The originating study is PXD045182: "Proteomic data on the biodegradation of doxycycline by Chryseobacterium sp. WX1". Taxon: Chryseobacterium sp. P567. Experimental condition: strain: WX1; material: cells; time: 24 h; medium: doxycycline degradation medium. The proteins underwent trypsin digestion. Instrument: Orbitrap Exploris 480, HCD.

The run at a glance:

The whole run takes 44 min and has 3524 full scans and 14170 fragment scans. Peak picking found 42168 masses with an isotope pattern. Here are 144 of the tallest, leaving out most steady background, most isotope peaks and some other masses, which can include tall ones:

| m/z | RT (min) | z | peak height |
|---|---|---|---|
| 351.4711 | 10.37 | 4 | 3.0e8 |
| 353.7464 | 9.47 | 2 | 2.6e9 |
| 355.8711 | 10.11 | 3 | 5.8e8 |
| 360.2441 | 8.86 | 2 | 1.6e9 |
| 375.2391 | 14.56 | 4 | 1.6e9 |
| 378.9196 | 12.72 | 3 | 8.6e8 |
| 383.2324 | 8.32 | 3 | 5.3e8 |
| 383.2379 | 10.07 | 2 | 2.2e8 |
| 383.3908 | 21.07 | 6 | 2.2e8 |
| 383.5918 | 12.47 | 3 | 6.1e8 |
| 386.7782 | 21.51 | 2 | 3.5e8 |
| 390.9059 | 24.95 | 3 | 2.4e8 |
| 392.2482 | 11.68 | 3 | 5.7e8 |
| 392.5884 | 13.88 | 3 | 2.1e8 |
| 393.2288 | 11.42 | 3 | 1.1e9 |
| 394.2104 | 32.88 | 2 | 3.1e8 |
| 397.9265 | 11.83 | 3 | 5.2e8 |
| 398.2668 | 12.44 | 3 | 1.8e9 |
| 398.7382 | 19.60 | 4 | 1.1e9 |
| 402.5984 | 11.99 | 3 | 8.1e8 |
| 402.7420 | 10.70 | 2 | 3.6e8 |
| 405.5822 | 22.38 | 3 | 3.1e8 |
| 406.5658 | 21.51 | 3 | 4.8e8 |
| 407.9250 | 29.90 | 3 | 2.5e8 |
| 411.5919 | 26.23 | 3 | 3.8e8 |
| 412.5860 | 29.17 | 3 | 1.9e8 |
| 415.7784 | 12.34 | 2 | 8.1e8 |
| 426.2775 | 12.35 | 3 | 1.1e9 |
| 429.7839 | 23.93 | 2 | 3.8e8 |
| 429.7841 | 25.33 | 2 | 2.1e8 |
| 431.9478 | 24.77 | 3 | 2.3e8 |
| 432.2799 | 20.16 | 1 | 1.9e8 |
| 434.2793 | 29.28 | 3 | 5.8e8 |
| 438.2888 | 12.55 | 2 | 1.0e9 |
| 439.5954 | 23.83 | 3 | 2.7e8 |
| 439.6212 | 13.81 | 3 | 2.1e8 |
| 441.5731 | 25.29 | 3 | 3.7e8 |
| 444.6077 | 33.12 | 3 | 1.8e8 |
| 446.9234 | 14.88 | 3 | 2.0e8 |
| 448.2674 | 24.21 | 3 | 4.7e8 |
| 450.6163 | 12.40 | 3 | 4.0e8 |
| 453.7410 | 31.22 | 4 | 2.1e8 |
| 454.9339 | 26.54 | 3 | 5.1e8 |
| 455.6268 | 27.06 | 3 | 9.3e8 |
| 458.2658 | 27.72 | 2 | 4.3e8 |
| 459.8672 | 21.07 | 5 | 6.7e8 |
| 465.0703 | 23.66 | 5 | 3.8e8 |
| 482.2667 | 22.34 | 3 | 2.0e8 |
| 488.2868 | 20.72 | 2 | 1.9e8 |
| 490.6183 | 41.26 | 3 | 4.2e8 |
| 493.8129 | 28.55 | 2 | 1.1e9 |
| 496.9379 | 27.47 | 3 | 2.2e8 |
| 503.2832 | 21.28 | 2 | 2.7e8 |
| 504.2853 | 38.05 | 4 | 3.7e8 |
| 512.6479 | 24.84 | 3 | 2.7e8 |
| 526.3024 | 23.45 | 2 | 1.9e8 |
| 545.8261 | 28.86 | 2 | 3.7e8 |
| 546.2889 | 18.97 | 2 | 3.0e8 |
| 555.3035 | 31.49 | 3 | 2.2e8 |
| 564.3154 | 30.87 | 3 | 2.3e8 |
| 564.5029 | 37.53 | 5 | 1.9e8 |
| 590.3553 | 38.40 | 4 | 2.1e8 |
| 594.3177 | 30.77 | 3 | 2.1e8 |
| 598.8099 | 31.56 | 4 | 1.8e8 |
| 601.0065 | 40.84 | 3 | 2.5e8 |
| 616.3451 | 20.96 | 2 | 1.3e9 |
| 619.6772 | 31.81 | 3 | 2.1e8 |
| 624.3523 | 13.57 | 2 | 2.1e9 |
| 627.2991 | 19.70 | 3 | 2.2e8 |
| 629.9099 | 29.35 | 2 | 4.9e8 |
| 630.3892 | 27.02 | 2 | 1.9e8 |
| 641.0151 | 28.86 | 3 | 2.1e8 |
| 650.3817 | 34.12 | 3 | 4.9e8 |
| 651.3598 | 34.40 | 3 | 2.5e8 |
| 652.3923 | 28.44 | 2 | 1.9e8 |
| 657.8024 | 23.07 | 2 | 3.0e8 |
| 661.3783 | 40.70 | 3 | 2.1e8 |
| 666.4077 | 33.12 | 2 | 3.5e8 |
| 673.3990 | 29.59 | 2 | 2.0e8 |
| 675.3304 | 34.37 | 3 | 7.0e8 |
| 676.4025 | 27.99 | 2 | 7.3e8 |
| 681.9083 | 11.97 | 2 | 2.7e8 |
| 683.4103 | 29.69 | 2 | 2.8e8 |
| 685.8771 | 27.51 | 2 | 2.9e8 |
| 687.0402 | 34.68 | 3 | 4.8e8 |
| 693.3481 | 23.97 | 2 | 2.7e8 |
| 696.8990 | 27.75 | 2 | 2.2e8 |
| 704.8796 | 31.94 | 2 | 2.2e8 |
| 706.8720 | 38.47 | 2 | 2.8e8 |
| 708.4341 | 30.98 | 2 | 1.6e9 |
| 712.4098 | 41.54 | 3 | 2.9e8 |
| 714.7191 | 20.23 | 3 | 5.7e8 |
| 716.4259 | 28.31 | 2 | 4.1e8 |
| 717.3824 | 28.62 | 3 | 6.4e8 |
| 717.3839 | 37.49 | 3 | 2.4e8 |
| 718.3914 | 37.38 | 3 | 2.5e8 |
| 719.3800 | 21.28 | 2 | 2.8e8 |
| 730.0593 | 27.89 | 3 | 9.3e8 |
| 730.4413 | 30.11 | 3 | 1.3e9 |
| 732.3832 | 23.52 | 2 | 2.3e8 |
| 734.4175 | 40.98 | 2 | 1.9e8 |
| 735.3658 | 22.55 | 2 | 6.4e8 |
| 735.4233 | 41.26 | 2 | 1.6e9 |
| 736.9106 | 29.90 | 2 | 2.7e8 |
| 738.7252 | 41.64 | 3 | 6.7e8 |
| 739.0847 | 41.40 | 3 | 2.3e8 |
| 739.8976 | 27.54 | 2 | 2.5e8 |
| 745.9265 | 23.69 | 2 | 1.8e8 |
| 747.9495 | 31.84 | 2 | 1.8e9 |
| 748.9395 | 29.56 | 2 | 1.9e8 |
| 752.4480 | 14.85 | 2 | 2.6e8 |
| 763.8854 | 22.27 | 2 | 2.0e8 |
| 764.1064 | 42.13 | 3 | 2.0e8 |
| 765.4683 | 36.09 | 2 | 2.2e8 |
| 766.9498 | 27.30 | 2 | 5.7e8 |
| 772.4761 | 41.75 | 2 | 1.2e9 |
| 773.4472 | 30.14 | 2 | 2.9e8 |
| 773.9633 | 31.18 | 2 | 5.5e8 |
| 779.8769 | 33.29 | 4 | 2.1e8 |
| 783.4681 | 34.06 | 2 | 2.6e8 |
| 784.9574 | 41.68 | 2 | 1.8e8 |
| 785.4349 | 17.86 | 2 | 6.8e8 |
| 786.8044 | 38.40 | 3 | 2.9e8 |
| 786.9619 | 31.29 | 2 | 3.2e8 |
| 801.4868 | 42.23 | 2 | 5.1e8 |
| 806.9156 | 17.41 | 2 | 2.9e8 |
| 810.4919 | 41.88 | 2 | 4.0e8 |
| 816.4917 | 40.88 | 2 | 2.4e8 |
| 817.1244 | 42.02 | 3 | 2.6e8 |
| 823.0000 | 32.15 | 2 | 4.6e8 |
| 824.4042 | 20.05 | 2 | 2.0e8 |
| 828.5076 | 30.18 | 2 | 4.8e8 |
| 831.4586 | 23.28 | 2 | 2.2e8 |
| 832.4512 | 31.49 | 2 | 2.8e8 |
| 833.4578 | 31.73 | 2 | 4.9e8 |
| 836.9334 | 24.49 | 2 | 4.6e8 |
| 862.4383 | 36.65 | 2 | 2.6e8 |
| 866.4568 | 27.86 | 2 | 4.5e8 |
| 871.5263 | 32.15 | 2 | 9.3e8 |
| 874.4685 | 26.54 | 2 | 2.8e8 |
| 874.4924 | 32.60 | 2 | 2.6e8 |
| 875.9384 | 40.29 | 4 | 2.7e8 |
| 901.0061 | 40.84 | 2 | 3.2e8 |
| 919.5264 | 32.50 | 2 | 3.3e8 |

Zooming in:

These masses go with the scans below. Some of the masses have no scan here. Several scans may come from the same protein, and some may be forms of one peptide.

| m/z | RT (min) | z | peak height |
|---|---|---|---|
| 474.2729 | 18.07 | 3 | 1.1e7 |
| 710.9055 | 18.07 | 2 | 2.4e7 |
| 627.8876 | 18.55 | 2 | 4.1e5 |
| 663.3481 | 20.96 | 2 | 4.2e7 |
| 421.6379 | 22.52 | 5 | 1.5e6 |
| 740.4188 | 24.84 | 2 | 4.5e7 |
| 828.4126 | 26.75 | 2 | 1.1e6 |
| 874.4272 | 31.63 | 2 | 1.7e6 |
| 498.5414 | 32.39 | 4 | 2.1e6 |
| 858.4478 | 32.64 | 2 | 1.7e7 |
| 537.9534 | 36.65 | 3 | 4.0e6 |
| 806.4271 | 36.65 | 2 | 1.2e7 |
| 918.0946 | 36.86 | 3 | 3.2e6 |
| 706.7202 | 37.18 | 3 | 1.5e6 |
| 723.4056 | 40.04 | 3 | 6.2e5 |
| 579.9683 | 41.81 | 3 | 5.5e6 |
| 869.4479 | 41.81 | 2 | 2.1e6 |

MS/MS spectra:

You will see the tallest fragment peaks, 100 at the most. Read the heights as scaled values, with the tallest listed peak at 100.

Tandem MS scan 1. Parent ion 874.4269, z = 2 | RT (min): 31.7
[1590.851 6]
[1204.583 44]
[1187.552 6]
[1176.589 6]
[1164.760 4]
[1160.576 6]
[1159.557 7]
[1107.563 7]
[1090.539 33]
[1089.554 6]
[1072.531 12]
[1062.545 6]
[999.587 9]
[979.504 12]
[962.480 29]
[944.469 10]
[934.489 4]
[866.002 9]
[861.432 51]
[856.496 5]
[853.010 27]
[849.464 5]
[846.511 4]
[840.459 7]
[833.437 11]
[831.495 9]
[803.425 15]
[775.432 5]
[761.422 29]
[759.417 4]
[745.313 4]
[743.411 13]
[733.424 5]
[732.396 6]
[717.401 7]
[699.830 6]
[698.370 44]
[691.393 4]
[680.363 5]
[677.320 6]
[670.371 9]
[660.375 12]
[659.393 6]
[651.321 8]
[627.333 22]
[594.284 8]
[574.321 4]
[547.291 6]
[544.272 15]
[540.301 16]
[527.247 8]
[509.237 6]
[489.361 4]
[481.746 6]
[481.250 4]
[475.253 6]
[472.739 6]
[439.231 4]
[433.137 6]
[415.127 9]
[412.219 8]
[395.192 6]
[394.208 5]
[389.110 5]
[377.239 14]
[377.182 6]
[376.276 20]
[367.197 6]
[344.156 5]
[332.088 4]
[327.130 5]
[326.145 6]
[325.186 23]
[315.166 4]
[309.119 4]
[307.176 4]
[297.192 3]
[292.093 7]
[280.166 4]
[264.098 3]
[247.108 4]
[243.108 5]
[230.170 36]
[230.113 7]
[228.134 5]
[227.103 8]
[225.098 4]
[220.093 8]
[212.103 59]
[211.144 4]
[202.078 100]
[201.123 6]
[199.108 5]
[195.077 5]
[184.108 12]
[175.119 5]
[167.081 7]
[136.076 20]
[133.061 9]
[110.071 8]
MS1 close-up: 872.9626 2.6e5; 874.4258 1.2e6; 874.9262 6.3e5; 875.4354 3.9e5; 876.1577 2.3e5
Interpretation: [TMT6plex]-FYSAYTQNPNLSN (99%)
From: 6-phosphogluconate dehydrogenase, decarboxylating (gndA, A0A411DHH8, Chryseobacterium indologenes)
Identified fragments: y1+ at 133.061; Imm-Y at 136.076; y2+ at 220.093; cleaved tag at 230.170; y3-H2O+ at 315.166; PNL internal at 325.186; NPN internal at 326.145; TQN internal at 344.156; b1+ at 377.239; PNLS internal at 412.219; NPNL internal at 439.231; y5-NH3+ at 527.247; b2+ at 540.301; y5+ at 544.272; b3+ at 627.333; a4+ at 670.371; b4-H2O+ at 680.363; b4+ at 698.370; a5+ at 833.437; b5+ at 861.432; a6+ at 934.489; b6-H2O+ at 944.469; b6+ at 962.480; a7+ at 1062.545; b7-H2O+ at 1072.531; b7+ at 1090.539; a8+ at 1176.589; b8-NH3+ at 1187.552; b8+ at 1204.583

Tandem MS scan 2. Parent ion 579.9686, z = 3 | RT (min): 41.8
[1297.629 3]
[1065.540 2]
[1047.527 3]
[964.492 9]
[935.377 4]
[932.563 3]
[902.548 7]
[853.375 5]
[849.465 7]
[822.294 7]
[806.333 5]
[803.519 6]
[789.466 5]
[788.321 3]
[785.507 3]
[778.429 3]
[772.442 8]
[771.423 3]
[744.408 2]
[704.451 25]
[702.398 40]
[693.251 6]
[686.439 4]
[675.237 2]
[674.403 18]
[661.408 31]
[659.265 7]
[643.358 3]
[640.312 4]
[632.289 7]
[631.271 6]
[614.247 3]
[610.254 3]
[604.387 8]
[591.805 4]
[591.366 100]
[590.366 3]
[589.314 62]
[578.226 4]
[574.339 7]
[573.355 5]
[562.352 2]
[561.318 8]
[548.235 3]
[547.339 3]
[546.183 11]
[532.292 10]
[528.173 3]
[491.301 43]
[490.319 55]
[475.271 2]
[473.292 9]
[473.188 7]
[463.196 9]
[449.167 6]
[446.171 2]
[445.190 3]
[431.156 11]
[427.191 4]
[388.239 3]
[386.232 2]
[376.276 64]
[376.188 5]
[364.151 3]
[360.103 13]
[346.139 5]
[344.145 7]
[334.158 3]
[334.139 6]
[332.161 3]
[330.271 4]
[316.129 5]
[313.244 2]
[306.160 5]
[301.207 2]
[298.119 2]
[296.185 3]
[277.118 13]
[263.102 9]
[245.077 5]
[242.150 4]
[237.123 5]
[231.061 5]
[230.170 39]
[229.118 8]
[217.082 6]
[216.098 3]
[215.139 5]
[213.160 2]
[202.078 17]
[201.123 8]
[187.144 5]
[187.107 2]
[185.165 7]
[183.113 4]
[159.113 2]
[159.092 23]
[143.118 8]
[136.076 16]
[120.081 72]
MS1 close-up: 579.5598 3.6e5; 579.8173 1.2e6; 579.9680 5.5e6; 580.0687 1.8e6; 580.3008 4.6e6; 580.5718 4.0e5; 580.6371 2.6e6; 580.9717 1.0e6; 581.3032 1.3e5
Interpretation: IDDEWFEVITNK[TMT6plex] (99%)
From: Ferredoxin--NADP reductase (EU348_15390, A0A411DQ48, Chryseobacterium indologenes)
Identified fragments: Imm-F at 120.081; Imm-W at 159.092; VI-CO internal at 185.165; IT-CO internal at 187.144; a2+ at 201.123; VI internal at 213.160; IT internal at 215.139; TN internal at 216.098; DE-CO internal at 217.082; b2+ at 229.118; cleaved tag at 230.170; DD internal at 231.061; DE internal at 245.077; FE internal at 277.118; y3++ at 296.185; EW-H2O internal at 298.119; EW internal at 316.129; b3+ at 344.145; DDE internal at 360.103; FEV internal at 376.188; y1+ at 376.276; DEW internal at 431.156; a4+ at 445.190; EWF internal at 463.196; b4+ at 473.188; y2-NH3+ at 473.292; y2+ at 490.319; DDEW internal at 546.183; y3-H2O+ at 573.355; y3-NH3+ at 574.339; DEWF internal at 578.226; y3+ at 591.366; a5+ at 631.271; b5+ at 659.265; y4-H2O+ at 686.439; y4+ at 704.451; y5-H2O+ at 785.507; b6-H2O+ at 788.321; y5+ at 803.519; b6+ at 806.333; y6+ at 932.563; b7+ at 935.377

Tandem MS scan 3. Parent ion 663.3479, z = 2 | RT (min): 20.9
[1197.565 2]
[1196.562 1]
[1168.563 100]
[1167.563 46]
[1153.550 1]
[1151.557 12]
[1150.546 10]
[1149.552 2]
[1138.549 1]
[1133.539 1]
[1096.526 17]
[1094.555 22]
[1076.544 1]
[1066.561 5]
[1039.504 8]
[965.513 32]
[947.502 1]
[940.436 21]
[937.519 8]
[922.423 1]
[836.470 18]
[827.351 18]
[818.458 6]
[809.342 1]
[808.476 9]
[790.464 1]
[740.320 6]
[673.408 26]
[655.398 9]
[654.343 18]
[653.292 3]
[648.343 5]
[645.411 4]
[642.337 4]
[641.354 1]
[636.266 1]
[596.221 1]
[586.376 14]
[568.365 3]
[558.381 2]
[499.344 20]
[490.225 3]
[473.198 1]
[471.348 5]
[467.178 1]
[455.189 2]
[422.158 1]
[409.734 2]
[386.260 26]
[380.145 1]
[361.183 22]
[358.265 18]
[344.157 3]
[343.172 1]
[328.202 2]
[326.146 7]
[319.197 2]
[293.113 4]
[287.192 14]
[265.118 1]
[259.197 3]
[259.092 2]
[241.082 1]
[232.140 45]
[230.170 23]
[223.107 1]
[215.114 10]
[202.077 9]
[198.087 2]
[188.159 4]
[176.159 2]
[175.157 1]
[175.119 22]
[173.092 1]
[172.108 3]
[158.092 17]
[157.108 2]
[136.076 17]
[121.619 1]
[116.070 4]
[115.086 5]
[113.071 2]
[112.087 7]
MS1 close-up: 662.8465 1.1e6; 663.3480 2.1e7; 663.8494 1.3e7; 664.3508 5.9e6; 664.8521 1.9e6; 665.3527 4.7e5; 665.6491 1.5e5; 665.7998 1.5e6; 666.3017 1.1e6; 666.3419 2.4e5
Interpretation: [TMT6plex]-GVISSYEEGR (99%)
From: XRE family transcriptional regulator (EU348_19435, A0A411DSC6, Chryseobacterium indologenes)
Identified fragments: Imm-R-NH3 at 112.087; Imm-Y at 136.076; y1-H2O+ at 157.108; y1-NH3+ at 158.092; y1+ at 175.119; y2-NH3+ at 215.114; cleaved tag at 230.170; y2+ at 232.140; EE-H2O internal at 241.082; EE internal at 259.092; a1+ at 259.197; YE-CO internal at 265.118; b1+ at 287.192; YE internal at 293.113; y3-H2O+ at 343.172; y3-NH3+ at 344.157; a2+ at 358.265; y3+ at 361.183; SYE internal at 380.145; b2+ at 386.260; YEE internal at 422.158; SSYE internal at 467.178; a3+ at 471.348; y4-NH3+ at 473.198; y4+ at 490.225; b3+ at 499.344; a4+ at 558.381; b4-H2O+ at 568.365; b4+ at 586.376; y5-NH3+ at 636.266; a5+ at 645.411; y5+ at 653.292; precursor-H2O++ at 654.343; b5-H2O+ at 655.398; b5+ at 673.408; y6+ at 740.320; a6+ at 808.476; y7-H2O+ at 809.342; b6-H2O+ at 818.458; y7+ at 827.351; b6+ at 836.470; y8-H2O+ at 922.423; a7+ at 937.519; y8+ at 940.436; b7-H2O+ at 947.502; b7+ at 965.513; y9+ at 1039.504; a8+ at 1066.561; b8-H2O+ at 1076.544; b8+ at 1094.555

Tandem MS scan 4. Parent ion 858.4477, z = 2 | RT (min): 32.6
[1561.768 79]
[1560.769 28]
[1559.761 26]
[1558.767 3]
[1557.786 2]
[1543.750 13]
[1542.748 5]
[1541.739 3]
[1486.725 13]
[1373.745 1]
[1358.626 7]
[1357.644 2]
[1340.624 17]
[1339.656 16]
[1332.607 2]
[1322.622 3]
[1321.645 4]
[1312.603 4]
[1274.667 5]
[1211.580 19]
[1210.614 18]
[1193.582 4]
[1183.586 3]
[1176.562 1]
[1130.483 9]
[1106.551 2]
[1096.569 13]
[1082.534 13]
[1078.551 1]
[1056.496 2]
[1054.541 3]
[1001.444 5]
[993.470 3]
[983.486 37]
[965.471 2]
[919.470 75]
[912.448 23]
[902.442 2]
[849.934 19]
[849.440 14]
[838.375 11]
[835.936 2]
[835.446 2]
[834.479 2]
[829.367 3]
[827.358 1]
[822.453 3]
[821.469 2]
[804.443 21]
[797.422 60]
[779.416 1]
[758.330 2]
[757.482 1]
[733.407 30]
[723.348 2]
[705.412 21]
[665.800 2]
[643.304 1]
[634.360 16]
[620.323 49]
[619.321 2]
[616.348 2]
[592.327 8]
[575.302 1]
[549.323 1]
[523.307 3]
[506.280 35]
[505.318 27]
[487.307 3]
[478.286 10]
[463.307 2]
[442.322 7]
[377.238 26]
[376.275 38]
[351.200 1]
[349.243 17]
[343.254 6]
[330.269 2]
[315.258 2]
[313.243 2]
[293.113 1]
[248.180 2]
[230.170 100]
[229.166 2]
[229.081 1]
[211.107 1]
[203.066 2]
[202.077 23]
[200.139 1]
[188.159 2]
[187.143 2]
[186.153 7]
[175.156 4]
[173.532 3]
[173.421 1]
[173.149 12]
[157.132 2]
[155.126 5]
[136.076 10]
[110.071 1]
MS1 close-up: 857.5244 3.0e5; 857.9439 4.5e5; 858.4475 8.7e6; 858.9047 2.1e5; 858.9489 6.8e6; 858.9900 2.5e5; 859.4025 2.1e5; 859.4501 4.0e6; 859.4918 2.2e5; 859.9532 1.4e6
Interpretation: [TMT6plex]-FENIADYEEK[TMT6plex] (99%)
From: Ferredoxin--NADP reductase (EU348_15390, A0A411DQ48, Chryseobacterium indologenes)
Identified fragments: Imm-Y at 136.076; cleaved tag at 230.170; YE internal at 293.113; a1+ at 349.243; y1+ at 376.275; b1+ at 377.238; a2+ at 478.286; y2-H2O+ at 487.307; y2+ at 505.318; b2+ at 506.280; a3+ at 592.327; y3-H2O+ at 616.348; b3+ at 620.323; y3+ at 634.360; a4+ at 705.412; b4+ at 733.407; y4-H2O+ at 779.416; y4+ at 797.422; b5+ at 804.443; precursor-H2O++ at 849.440; precursor-NH3++ at 849.934; b6-NH3+ at 902.442; y5+ at 912.448; b6+ at 919.470; y6-H2O+ at 965.471; y6+ at 983.486; a7+ at 1054.541; y7-H2O+ at 1078.551; b7+ at 1082.534; y7+ at 1096.569; a8+ at 1183.586; y8+ at 1210.614; b8+ at 1211.580; y9-H2O+ at 1321.645; y9+ at 1339.656; b9+ at 1340.624

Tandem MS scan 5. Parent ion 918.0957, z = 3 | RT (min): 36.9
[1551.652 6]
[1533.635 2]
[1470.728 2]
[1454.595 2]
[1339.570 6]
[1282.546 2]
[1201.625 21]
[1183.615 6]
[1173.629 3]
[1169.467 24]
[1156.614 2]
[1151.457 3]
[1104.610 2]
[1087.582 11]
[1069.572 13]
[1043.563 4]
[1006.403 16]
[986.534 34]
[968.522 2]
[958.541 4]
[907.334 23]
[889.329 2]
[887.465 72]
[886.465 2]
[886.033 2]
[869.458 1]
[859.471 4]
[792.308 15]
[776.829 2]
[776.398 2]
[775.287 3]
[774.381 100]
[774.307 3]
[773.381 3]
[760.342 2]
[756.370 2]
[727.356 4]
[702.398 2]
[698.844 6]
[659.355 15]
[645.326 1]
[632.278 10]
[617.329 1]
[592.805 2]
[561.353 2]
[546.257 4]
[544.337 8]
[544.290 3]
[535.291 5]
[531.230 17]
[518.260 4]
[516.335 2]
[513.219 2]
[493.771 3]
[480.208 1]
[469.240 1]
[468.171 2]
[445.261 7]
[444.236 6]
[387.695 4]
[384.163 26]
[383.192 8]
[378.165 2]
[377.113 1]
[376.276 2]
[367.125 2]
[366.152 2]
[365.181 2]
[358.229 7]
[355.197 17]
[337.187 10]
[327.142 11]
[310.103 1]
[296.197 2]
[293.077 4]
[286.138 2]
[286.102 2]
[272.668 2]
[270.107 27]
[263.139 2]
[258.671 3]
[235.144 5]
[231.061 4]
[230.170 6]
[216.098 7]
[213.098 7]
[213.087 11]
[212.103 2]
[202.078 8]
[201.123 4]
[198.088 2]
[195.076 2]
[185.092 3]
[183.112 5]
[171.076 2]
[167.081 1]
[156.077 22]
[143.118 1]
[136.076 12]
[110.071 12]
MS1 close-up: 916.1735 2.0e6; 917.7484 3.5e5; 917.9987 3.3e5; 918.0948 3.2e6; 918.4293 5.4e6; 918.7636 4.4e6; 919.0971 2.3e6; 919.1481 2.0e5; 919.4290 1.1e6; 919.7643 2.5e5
Interpretation: [TMT6plex]-QSVDDLVTNPDGIYVDC[Carbamidomethyl]TFGGGGH (99%)
From: Ribosomal RNA small subunit methyltransferase H (rsmH, A0A411DSC1, Chryseobacterium indologenes)
Identified fragments: Imm-H at 110.071; Imm-Y at 136.076; y1+ at 156.077; VT-H2O internal at 183.112; PD-CO internal at 185.092; TN-H2O internal at 198.088; VT internal at 201.123; NP internal at 212.103; PD internal at 213.087; y2+ at 213.098; TN internal at 216.098; cleaved tag at 230.170; DD internal at 231.061; YV-CO internal at 235.144; YV internal at 263.139; PDG internal at 270.107; DGI internal at 286.138; y4+ at 327.142; b1+ at 358.229; DC[Carbamidomethyl]T internal at 377.113; YVD internal at 378.165; PDGI internal at 383.192; y5+ at 384.163; b2+ at 445.261; a3+ at 516.335; y6+ at 531.230; PDGIY internal at 546.257; y7+ at 632.278; PDGIYV internal at 645.326; b4+ at 659.355; b5-H2O+ at 756.370; b5+ at 774.381; y8+ at 792.308; a6+ at 859.471; b6-H2O+ at 869.458; b6+ at 887.465; y9-H2O+ at 889.329; y9+ at 907.334; a7+ at 958.541; b7-H2O+ at 968.522; b7+ at 986.534; y10+ at 1006.403; b8-H2O+ at 1069.572; b8+ at 1087.582; y11-H2O+ at 1151.457; y11+ at 1169.467; a9+ at 1173.629; b9-H2O+ at 1183.615; b9+ at 1201.625; y12+ at 1282.546; y13+ at 1339.570; y14+ at 1454.595; b12+ at 1470.728; y15-H2O+ at 1533.635; y15+ at 1551.652

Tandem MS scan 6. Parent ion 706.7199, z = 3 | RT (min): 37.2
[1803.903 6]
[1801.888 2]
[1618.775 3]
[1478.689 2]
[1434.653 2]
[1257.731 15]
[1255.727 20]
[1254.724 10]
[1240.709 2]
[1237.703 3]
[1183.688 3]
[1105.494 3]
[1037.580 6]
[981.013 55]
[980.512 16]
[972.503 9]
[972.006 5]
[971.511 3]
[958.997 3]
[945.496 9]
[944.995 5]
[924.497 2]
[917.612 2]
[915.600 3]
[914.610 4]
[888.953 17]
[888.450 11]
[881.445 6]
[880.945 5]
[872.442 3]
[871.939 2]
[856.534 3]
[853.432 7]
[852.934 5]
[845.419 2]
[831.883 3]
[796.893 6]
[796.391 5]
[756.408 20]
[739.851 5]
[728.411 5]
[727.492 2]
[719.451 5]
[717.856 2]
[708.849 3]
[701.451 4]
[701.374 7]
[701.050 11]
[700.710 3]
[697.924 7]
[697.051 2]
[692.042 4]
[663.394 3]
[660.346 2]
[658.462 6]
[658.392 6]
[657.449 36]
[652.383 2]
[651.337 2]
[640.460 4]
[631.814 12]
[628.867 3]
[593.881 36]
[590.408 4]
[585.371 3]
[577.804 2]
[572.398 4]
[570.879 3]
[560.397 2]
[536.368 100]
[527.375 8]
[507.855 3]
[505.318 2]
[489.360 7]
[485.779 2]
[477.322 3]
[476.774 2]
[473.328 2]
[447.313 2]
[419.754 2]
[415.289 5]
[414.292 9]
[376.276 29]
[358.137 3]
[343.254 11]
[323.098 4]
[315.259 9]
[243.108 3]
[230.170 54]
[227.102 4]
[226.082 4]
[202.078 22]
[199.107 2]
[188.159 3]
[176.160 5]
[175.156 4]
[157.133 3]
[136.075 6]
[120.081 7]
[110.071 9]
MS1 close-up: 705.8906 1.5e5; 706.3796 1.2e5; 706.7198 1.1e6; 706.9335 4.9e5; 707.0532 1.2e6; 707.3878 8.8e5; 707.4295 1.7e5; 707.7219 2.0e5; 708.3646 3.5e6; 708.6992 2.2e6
Interpretation: no confident match

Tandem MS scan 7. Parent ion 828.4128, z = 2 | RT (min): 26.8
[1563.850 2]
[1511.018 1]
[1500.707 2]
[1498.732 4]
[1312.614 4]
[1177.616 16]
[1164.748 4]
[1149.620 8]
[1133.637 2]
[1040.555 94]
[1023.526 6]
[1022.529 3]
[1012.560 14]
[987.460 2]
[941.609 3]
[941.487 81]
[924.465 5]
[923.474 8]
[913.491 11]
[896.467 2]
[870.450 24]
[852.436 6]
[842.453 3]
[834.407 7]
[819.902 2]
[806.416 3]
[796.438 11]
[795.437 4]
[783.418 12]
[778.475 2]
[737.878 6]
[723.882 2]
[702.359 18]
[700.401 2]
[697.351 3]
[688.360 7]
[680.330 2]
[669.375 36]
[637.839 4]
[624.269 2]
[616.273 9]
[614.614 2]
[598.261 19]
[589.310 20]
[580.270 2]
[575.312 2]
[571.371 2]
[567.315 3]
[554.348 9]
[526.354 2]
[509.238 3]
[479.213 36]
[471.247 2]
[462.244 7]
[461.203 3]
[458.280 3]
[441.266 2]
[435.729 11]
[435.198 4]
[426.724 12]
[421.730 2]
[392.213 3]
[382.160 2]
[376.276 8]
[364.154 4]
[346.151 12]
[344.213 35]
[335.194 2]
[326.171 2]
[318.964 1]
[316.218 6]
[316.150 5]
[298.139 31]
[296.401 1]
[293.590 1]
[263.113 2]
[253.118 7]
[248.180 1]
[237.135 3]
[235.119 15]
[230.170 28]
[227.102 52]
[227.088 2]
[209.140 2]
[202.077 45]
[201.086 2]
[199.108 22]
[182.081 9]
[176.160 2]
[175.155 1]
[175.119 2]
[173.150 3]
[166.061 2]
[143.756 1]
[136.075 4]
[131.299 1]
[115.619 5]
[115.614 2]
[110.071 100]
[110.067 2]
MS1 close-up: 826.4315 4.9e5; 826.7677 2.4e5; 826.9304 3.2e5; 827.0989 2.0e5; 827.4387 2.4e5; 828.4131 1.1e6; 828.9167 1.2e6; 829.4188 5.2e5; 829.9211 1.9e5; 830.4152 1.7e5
Interpretation: [TMT6plex]-NPLDNSAVHPEAY (99%)
From: RNA-binding transcriptional accessory protein (EG352_05060, A0AAD0YU47, Chryseobacterium indologenes)
Identified fragments: Imm-H at 110.071; Imm-Y at 136.075; y1+ at 182.081; PE-CO internal at 199.108; EA internal at 201.086; VH-CO internal at 209.140; PE internal at 227.102; cleaved tag at 230.170; HP internal at 235.119; VH internal at 237.135; y2+ at 253.118; PEA internal at 298.139; a1+ at 316.218; PLD internal at 326.171; b1+ at 344.213; y3+ at 382.160; HPEA internal at 435.198; b2+ at 441.266; y4-H2O+ at 461.203; y4+ at 479.213; a3+ at 526.354; b3+ at 554.348; b9++ at 589.310; y5-H2O+ at 598.261; y5+ at 616.273; b10++ at 637.839; b4+ at 669.375; b11++ at 702.359; b12++ at 737.878; b5+ at 783.418; precursor-NH3++ at 819.902; a6+ at 842.453; b6-H2O+ at 852.436; b6+ at 870.450; a7+ at 913.491; b7-H2O+ at 923.474; b7-NH3+ at 924.465; b7+ at 941.487; y9+ at 987.460; a8+ at 1012.560; b8-NH3+ at 1023.526; b8+ at 1040.555; a9+ at 1149.620; b9+ at 1177.616; y12+ at 1312.614

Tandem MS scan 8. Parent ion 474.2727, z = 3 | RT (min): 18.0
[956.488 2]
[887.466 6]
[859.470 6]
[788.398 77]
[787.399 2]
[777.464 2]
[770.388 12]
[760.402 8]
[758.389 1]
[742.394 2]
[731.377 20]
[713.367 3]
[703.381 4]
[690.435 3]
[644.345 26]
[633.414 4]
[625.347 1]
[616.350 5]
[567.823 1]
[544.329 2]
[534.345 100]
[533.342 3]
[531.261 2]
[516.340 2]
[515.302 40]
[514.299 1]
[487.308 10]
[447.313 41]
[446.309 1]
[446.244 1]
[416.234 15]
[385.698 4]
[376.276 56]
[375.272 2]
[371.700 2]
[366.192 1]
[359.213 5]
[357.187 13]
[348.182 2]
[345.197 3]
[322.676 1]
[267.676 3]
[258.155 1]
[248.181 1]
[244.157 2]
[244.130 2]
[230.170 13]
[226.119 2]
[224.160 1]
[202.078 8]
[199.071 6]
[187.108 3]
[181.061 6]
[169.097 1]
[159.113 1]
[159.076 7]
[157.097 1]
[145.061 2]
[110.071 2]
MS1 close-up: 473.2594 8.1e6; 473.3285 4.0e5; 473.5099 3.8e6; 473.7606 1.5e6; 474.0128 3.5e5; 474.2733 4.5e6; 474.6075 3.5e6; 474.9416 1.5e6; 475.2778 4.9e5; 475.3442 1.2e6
Interpretation: [TMT6plex]-EGVESGVSAK[TMT6plex] (99%)
From: 3,4-dihydroxy-2-butanone 4-phosphate synthase (ribB, A0A1Z3W4Q5, Chryseobacterium indologenes)
Identified fragments: SG internal at 145.061; GV internal at 157.097; SA internal at 159.076; VS-CO internal at 159.113; VS-H2O internal at 169.097; VS internal at 187.108; y2++ at 224.160; SGV-H2O internal at 226.119; cleaved tag at 230.170; SGV internal at 244.130; y3++ at 267.676; b1+ at 359.213; y1+ at 376.276; b2+ at 416.234; y2+ at 447.313; a3+ at 487.308; b3+ at 515.302; y3-H2O+ at 516.340; y3+ at 534.345; a4+ at 616.350; y4+ at 633.414; b4+ at 644.345; y5+ at 690.435; a5+ at 703.381; b5-H2O+ at 713.367; b5+ at 731.377; a6+ at 760.402; b6-H2O+ at 770.388; y6+ at 777.464; b6+ at 788.398; a7+ at 859.470; b7+ at 887.466; b8-H2O+ at 956.488

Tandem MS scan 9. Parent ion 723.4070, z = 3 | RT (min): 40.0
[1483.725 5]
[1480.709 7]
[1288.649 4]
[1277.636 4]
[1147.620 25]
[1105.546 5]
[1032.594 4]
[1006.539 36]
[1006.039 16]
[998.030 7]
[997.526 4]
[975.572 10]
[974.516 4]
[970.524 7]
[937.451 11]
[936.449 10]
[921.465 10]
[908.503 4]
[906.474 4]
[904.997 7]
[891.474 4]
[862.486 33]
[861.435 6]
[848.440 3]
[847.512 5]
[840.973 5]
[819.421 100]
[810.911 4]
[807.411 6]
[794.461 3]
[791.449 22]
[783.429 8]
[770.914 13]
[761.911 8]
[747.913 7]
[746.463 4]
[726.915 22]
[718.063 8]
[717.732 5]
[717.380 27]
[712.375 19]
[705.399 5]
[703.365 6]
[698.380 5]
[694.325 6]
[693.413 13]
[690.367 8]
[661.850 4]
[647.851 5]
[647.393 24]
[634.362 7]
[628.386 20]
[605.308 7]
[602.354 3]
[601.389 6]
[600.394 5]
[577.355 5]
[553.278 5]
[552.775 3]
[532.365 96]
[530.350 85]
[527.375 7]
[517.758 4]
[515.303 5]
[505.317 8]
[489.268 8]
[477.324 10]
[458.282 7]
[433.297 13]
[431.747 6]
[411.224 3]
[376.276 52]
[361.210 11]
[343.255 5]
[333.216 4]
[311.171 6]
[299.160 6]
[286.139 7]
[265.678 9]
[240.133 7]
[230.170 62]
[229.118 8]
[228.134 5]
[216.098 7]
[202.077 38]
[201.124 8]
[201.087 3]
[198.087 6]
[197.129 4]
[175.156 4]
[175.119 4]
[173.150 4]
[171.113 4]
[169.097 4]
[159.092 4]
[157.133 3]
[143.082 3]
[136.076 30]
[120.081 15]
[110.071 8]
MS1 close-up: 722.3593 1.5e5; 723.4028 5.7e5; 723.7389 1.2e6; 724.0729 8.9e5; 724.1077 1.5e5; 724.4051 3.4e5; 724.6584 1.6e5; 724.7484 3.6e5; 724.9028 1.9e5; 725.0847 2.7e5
Interpretation: [TMT6plex]-IDGIYAIGDINTYPGK[TMT6plex] (99%)
From: Ferredoxin--NADP reductase (EU348_15390, A0A411DQ48, Chryseobacterium indologenes)
Identified fragments: Imm-Y at 136.076; cleaved tag at 230.170; y3++ at 265.678; DGI internal at 286.139; b1+ at 343.255; y1+ at 376.276; y2+ at 433.297; b2+ at 458.282; b3+ at 515.303; y3+ at 530.350; a4+ at 600.394; b4+ at 628.386; y4+ at 693.413; precursor-NH3+++ at 717.732; precursor-NH3+++ M+1 at 718.063; y12-H2O++ at 761.911; y12++ at 770.914; b5+ at 791.449; y5+ at 794.461; b6+ at 862.486; y6-NH3+ at 891.474; y6+ at 908.503; b7+ at 975.572; b8+ at 1032.594; b9+ at 1147.620

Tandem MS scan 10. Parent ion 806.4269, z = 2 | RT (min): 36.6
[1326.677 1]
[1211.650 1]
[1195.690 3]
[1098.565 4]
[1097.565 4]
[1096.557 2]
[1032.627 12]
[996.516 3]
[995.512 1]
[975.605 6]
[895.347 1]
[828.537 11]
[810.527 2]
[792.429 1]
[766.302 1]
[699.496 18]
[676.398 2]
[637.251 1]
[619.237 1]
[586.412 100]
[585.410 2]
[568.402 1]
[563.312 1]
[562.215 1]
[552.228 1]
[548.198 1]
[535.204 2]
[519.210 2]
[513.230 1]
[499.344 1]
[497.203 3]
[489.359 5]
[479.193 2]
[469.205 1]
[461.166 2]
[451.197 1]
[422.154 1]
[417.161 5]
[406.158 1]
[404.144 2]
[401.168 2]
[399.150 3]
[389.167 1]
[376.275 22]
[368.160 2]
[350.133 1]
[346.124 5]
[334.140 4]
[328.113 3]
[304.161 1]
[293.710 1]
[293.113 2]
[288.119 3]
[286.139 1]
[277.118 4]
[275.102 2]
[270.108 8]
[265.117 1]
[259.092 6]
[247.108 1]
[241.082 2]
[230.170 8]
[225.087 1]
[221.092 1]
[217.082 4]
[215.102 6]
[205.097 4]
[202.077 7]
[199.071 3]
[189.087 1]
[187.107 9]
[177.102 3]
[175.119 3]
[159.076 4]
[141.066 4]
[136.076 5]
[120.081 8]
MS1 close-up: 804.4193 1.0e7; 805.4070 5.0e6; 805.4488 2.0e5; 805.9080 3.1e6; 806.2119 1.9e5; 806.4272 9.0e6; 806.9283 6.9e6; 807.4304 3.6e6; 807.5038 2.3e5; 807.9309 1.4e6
Interpretation: ASEEYGFEIPLK[TMT6plex] (99%)
From: 6-phosphogluconate dehydrogenase, decarboxylating (gndA, A0A411DHH8, Chryseobacterium indologenes)
Identified fragments: Imm-F at 120.081; Imm-Y at 136.076; b2-H2O+ at 141.066; b2+ at 159.076; GF-CO internal at 177.102; SE-CO internal at 189.087; SE-H2O internal at 199.071; GF internal at 205.097; SE internal at 217.082; YG internal at 221.092; cleaved tag at 230.170; EE-H2O internal at 241.082; EE internal at 259.092; EY-CO internal at 265.117; b3-H2O+ at 270.108; EY-H2O internal at 275.102; FE internal at 277.118; b3+ at 288.119; EY internal at 293.113; SEE-H2O internal at 328.113; GFE internal at 334.140; SEE internal at 346.124; EYG internal at 350.133; YGF internal at 368.160; y1+ at 376.275; a4+ at 389.167; b4-H2O+ at 399.150; EEY-H2O internal at 404.144; b4+ at 417.161; EEY internal at 422.154; y2+ at 489.359; EYGF internal at 497.203; b5-H2O+ at 562.215; y3-H2O+ at 568.402; y3+ at 586.412; b6-H2O+ at 619.237; b6+ at 637.251; y4+ at 699.496; b7-H2O+ at 766.302; y5-H2O+ at 810.527; y5+ at 828.537; b8-H2O+ at 895.347; y6+ at 975.605; y7+ at 1032.627; y8+ at 1195.690

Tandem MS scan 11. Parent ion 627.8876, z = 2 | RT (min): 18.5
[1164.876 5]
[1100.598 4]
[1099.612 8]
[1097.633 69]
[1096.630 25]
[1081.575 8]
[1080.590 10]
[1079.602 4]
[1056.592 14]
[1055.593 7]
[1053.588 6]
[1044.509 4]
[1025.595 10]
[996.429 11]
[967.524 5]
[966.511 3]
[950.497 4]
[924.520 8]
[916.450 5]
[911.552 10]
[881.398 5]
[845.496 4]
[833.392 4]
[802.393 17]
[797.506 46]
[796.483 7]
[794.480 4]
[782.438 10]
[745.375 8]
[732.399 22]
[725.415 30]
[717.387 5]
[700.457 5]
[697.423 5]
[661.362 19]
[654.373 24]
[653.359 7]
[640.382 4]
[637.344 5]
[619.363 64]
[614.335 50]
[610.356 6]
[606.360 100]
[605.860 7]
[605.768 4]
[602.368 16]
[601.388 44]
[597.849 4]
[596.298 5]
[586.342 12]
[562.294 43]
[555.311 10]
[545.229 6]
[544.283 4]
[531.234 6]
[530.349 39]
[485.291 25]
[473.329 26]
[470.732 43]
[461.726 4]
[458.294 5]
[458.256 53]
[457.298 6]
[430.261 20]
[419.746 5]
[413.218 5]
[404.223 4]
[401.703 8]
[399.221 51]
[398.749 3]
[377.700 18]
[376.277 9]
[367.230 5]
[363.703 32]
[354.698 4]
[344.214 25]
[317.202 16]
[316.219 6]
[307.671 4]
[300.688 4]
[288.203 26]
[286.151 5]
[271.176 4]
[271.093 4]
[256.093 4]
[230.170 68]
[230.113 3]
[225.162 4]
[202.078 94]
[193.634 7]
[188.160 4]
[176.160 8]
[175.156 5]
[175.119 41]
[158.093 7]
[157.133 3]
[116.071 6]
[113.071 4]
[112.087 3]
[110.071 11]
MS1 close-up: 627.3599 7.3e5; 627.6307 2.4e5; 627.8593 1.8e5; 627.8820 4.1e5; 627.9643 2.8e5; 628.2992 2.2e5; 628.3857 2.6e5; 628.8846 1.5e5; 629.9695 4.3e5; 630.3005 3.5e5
Interpretation: [TMT6plex]-NNPVAGPK[TMT6plex] (90%)
From: Peptidase (EU348_12010, A0A411DNG6, Chryseobacterium indologenes)
Identified fragments: cleaved tag at 230.170; a1+ at 316.219; b1+ at 344.214; y1+ at 376.277; a2+ at 430.261; b2+ at 458.256; y2+ at 473.329; y3+ at 530.349; b3+ at 555.311; y4+ at 601.388; b4+ at 654.373; a5+ at 697.423; y5+ at 700.457; b5+ at 725.415; b6+ at 782.438; y6+ at 797.506; y7+ at 911.552

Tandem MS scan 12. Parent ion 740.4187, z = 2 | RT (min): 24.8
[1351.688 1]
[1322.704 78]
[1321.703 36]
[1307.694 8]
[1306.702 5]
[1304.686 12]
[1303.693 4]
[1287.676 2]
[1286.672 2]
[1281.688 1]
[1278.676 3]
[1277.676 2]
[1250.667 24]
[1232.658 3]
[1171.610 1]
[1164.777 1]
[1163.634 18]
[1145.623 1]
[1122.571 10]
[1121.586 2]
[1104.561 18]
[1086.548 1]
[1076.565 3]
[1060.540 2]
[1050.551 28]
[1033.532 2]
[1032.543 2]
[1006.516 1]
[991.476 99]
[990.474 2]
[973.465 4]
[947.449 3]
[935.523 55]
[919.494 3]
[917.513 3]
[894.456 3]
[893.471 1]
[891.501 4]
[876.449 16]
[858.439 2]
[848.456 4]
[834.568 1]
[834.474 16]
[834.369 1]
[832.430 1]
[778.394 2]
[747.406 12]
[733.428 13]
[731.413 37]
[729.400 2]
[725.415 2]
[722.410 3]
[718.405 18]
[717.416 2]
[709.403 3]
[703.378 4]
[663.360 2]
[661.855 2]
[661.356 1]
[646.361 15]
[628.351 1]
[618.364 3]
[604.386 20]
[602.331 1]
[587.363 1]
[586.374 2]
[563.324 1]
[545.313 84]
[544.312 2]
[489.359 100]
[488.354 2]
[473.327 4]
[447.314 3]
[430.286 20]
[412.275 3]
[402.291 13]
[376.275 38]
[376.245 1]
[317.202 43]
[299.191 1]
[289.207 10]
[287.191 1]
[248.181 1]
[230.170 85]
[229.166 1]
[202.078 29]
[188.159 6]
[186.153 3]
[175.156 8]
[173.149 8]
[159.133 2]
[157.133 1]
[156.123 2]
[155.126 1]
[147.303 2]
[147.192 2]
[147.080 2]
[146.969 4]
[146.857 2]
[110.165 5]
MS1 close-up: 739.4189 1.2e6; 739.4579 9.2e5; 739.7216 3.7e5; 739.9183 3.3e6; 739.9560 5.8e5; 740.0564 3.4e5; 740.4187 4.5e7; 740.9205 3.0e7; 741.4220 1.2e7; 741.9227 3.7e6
Interpretation: [TMT6plex]-SIDTTEDLK[TMT6plex] (99%)
From: a variant or close relative of Ribosomal RNA small subunit methyltransferase H (rsmH, A0A411DSC1, Chryseobacterium indologenes)
Identified fragments: cleaved tag at 230.170; a1+ at 289.207; b1+ at 317.202; y1+ at 376.275; a2+ at 402.291; b2-H2O+ at 412.275; b2+ at 430.286; y2+ at 489.359; b3+ at 545.313; y3-H2O+ at 586.374; y3-NH3+ at 587.363; y3+ at 604.386; a4+ at 618.364; b4-H2O+ at 628.351; b4+ at 646.361; b5-H2O+ at 729.400; precursor-H2O++ at 731.413; y4+ at 733.428; b5+ at 747.406; y5+ at 834.474; a6+ at 848.456; b6-H2O+ at 858.439; b6+ at 876.449; y6-H2O+ at 917.513; y6+ at 935.523; b7-H2O+ at 973.465; b7+ at 991.476; y7-H2O+ at 1032.543; y7-NH3+ at 1033.532; y7+ at 1050.551; a8+ at 1076.565; b8-H2O+ at 1086.548; b8+ at 1104.561; y8-H2O+ at 1145.623; y8+ at 1163.634

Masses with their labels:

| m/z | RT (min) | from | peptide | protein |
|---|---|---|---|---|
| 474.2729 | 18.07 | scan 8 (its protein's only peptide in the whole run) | [TMT6plex]-EGVESGVSAK[TMT6plex] | ribB (rests on one peptide) |
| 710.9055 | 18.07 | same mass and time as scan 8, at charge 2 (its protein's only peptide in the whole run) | [TMT6plex]-EGVESGVSAK[TMT6plex] | ribB (rests on one peptide) |
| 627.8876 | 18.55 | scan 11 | [TMT6plex]-NNPVAGPK[TMT6plex] | Peptidase (A0A411DNG6) |
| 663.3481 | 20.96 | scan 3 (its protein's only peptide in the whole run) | [TMT6plex]-GVISSYEEGR | XRE family transcriptional regulator (A0A411DSC6) (rests on one peptide) |
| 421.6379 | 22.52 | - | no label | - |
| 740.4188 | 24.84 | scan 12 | [TMT6plex]-SIDTTEDLK[TMT6plex] | a variant or close relative of rsmH |
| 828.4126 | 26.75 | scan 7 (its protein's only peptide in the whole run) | [TMT6plex]-NPLDNSAVHPEAY | RNA-binding transcriptional accessory protein (A0AAD0YU47) (rests on one peptide) |
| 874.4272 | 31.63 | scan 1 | [TMT6plex]-FYSAYTQNPNLSN | gndA |
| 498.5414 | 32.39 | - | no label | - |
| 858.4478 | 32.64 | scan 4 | [TMT6plex]-FENIADYEEK[TMT6plex] | Ferredoxin--NADP reductase (A0A411DQ48) |
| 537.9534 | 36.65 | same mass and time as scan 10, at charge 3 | ASEEYGFEIPLK[TMT6plex] | gndA |
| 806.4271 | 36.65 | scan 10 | ASEEYGFEIPLK[TMT6plex] | gndA |
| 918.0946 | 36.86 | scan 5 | [TMT6plex]-QSVDDLVTNPDGIYVDC[Carbamidomethyl]TFGGGGH | rsmH |
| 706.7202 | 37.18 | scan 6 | no label | - |
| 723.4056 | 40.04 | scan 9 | [TMT6plex]-IDGIYAIGDINTYPGK[TMT6plex] | Ferredoxin--NADP reductase (A0A411DQ48) |
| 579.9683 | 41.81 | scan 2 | IDDEWFEVITNK[TMT6plex] | Ferredoxin--NADP reductase (A0A411DQ48) |
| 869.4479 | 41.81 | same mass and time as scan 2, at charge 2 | IDDEWFEVITNK[TMT6plex] | Ferredoxin--NADP reductase (A0A411DQ48) |

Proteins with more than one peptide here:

- Scans 1 and 10: 2 peptides of 6-phosphogluconate dehydrogenase, decarboxylating (gndA, A0A411DHH8, Chryseobacterium indologenes). These scans cover residues 344-355 and 375-387 of its 472 residues.
- Scans 2, 4 and 9: 3 peptides of Ferredoxin--NADP reductase (EU348_15390, A0A411DQ48, Chryseobacterium indologenes). These scans cover residues 92-103, 128-137 and 279-294 of its 351 residues.
- Scans 5 and 12: 2 peptides of Ribosomal RNA small subunit methyltransferase H (rsmH, A0A411DSC1, Chryseobacterium indologenes) or of its close relatives.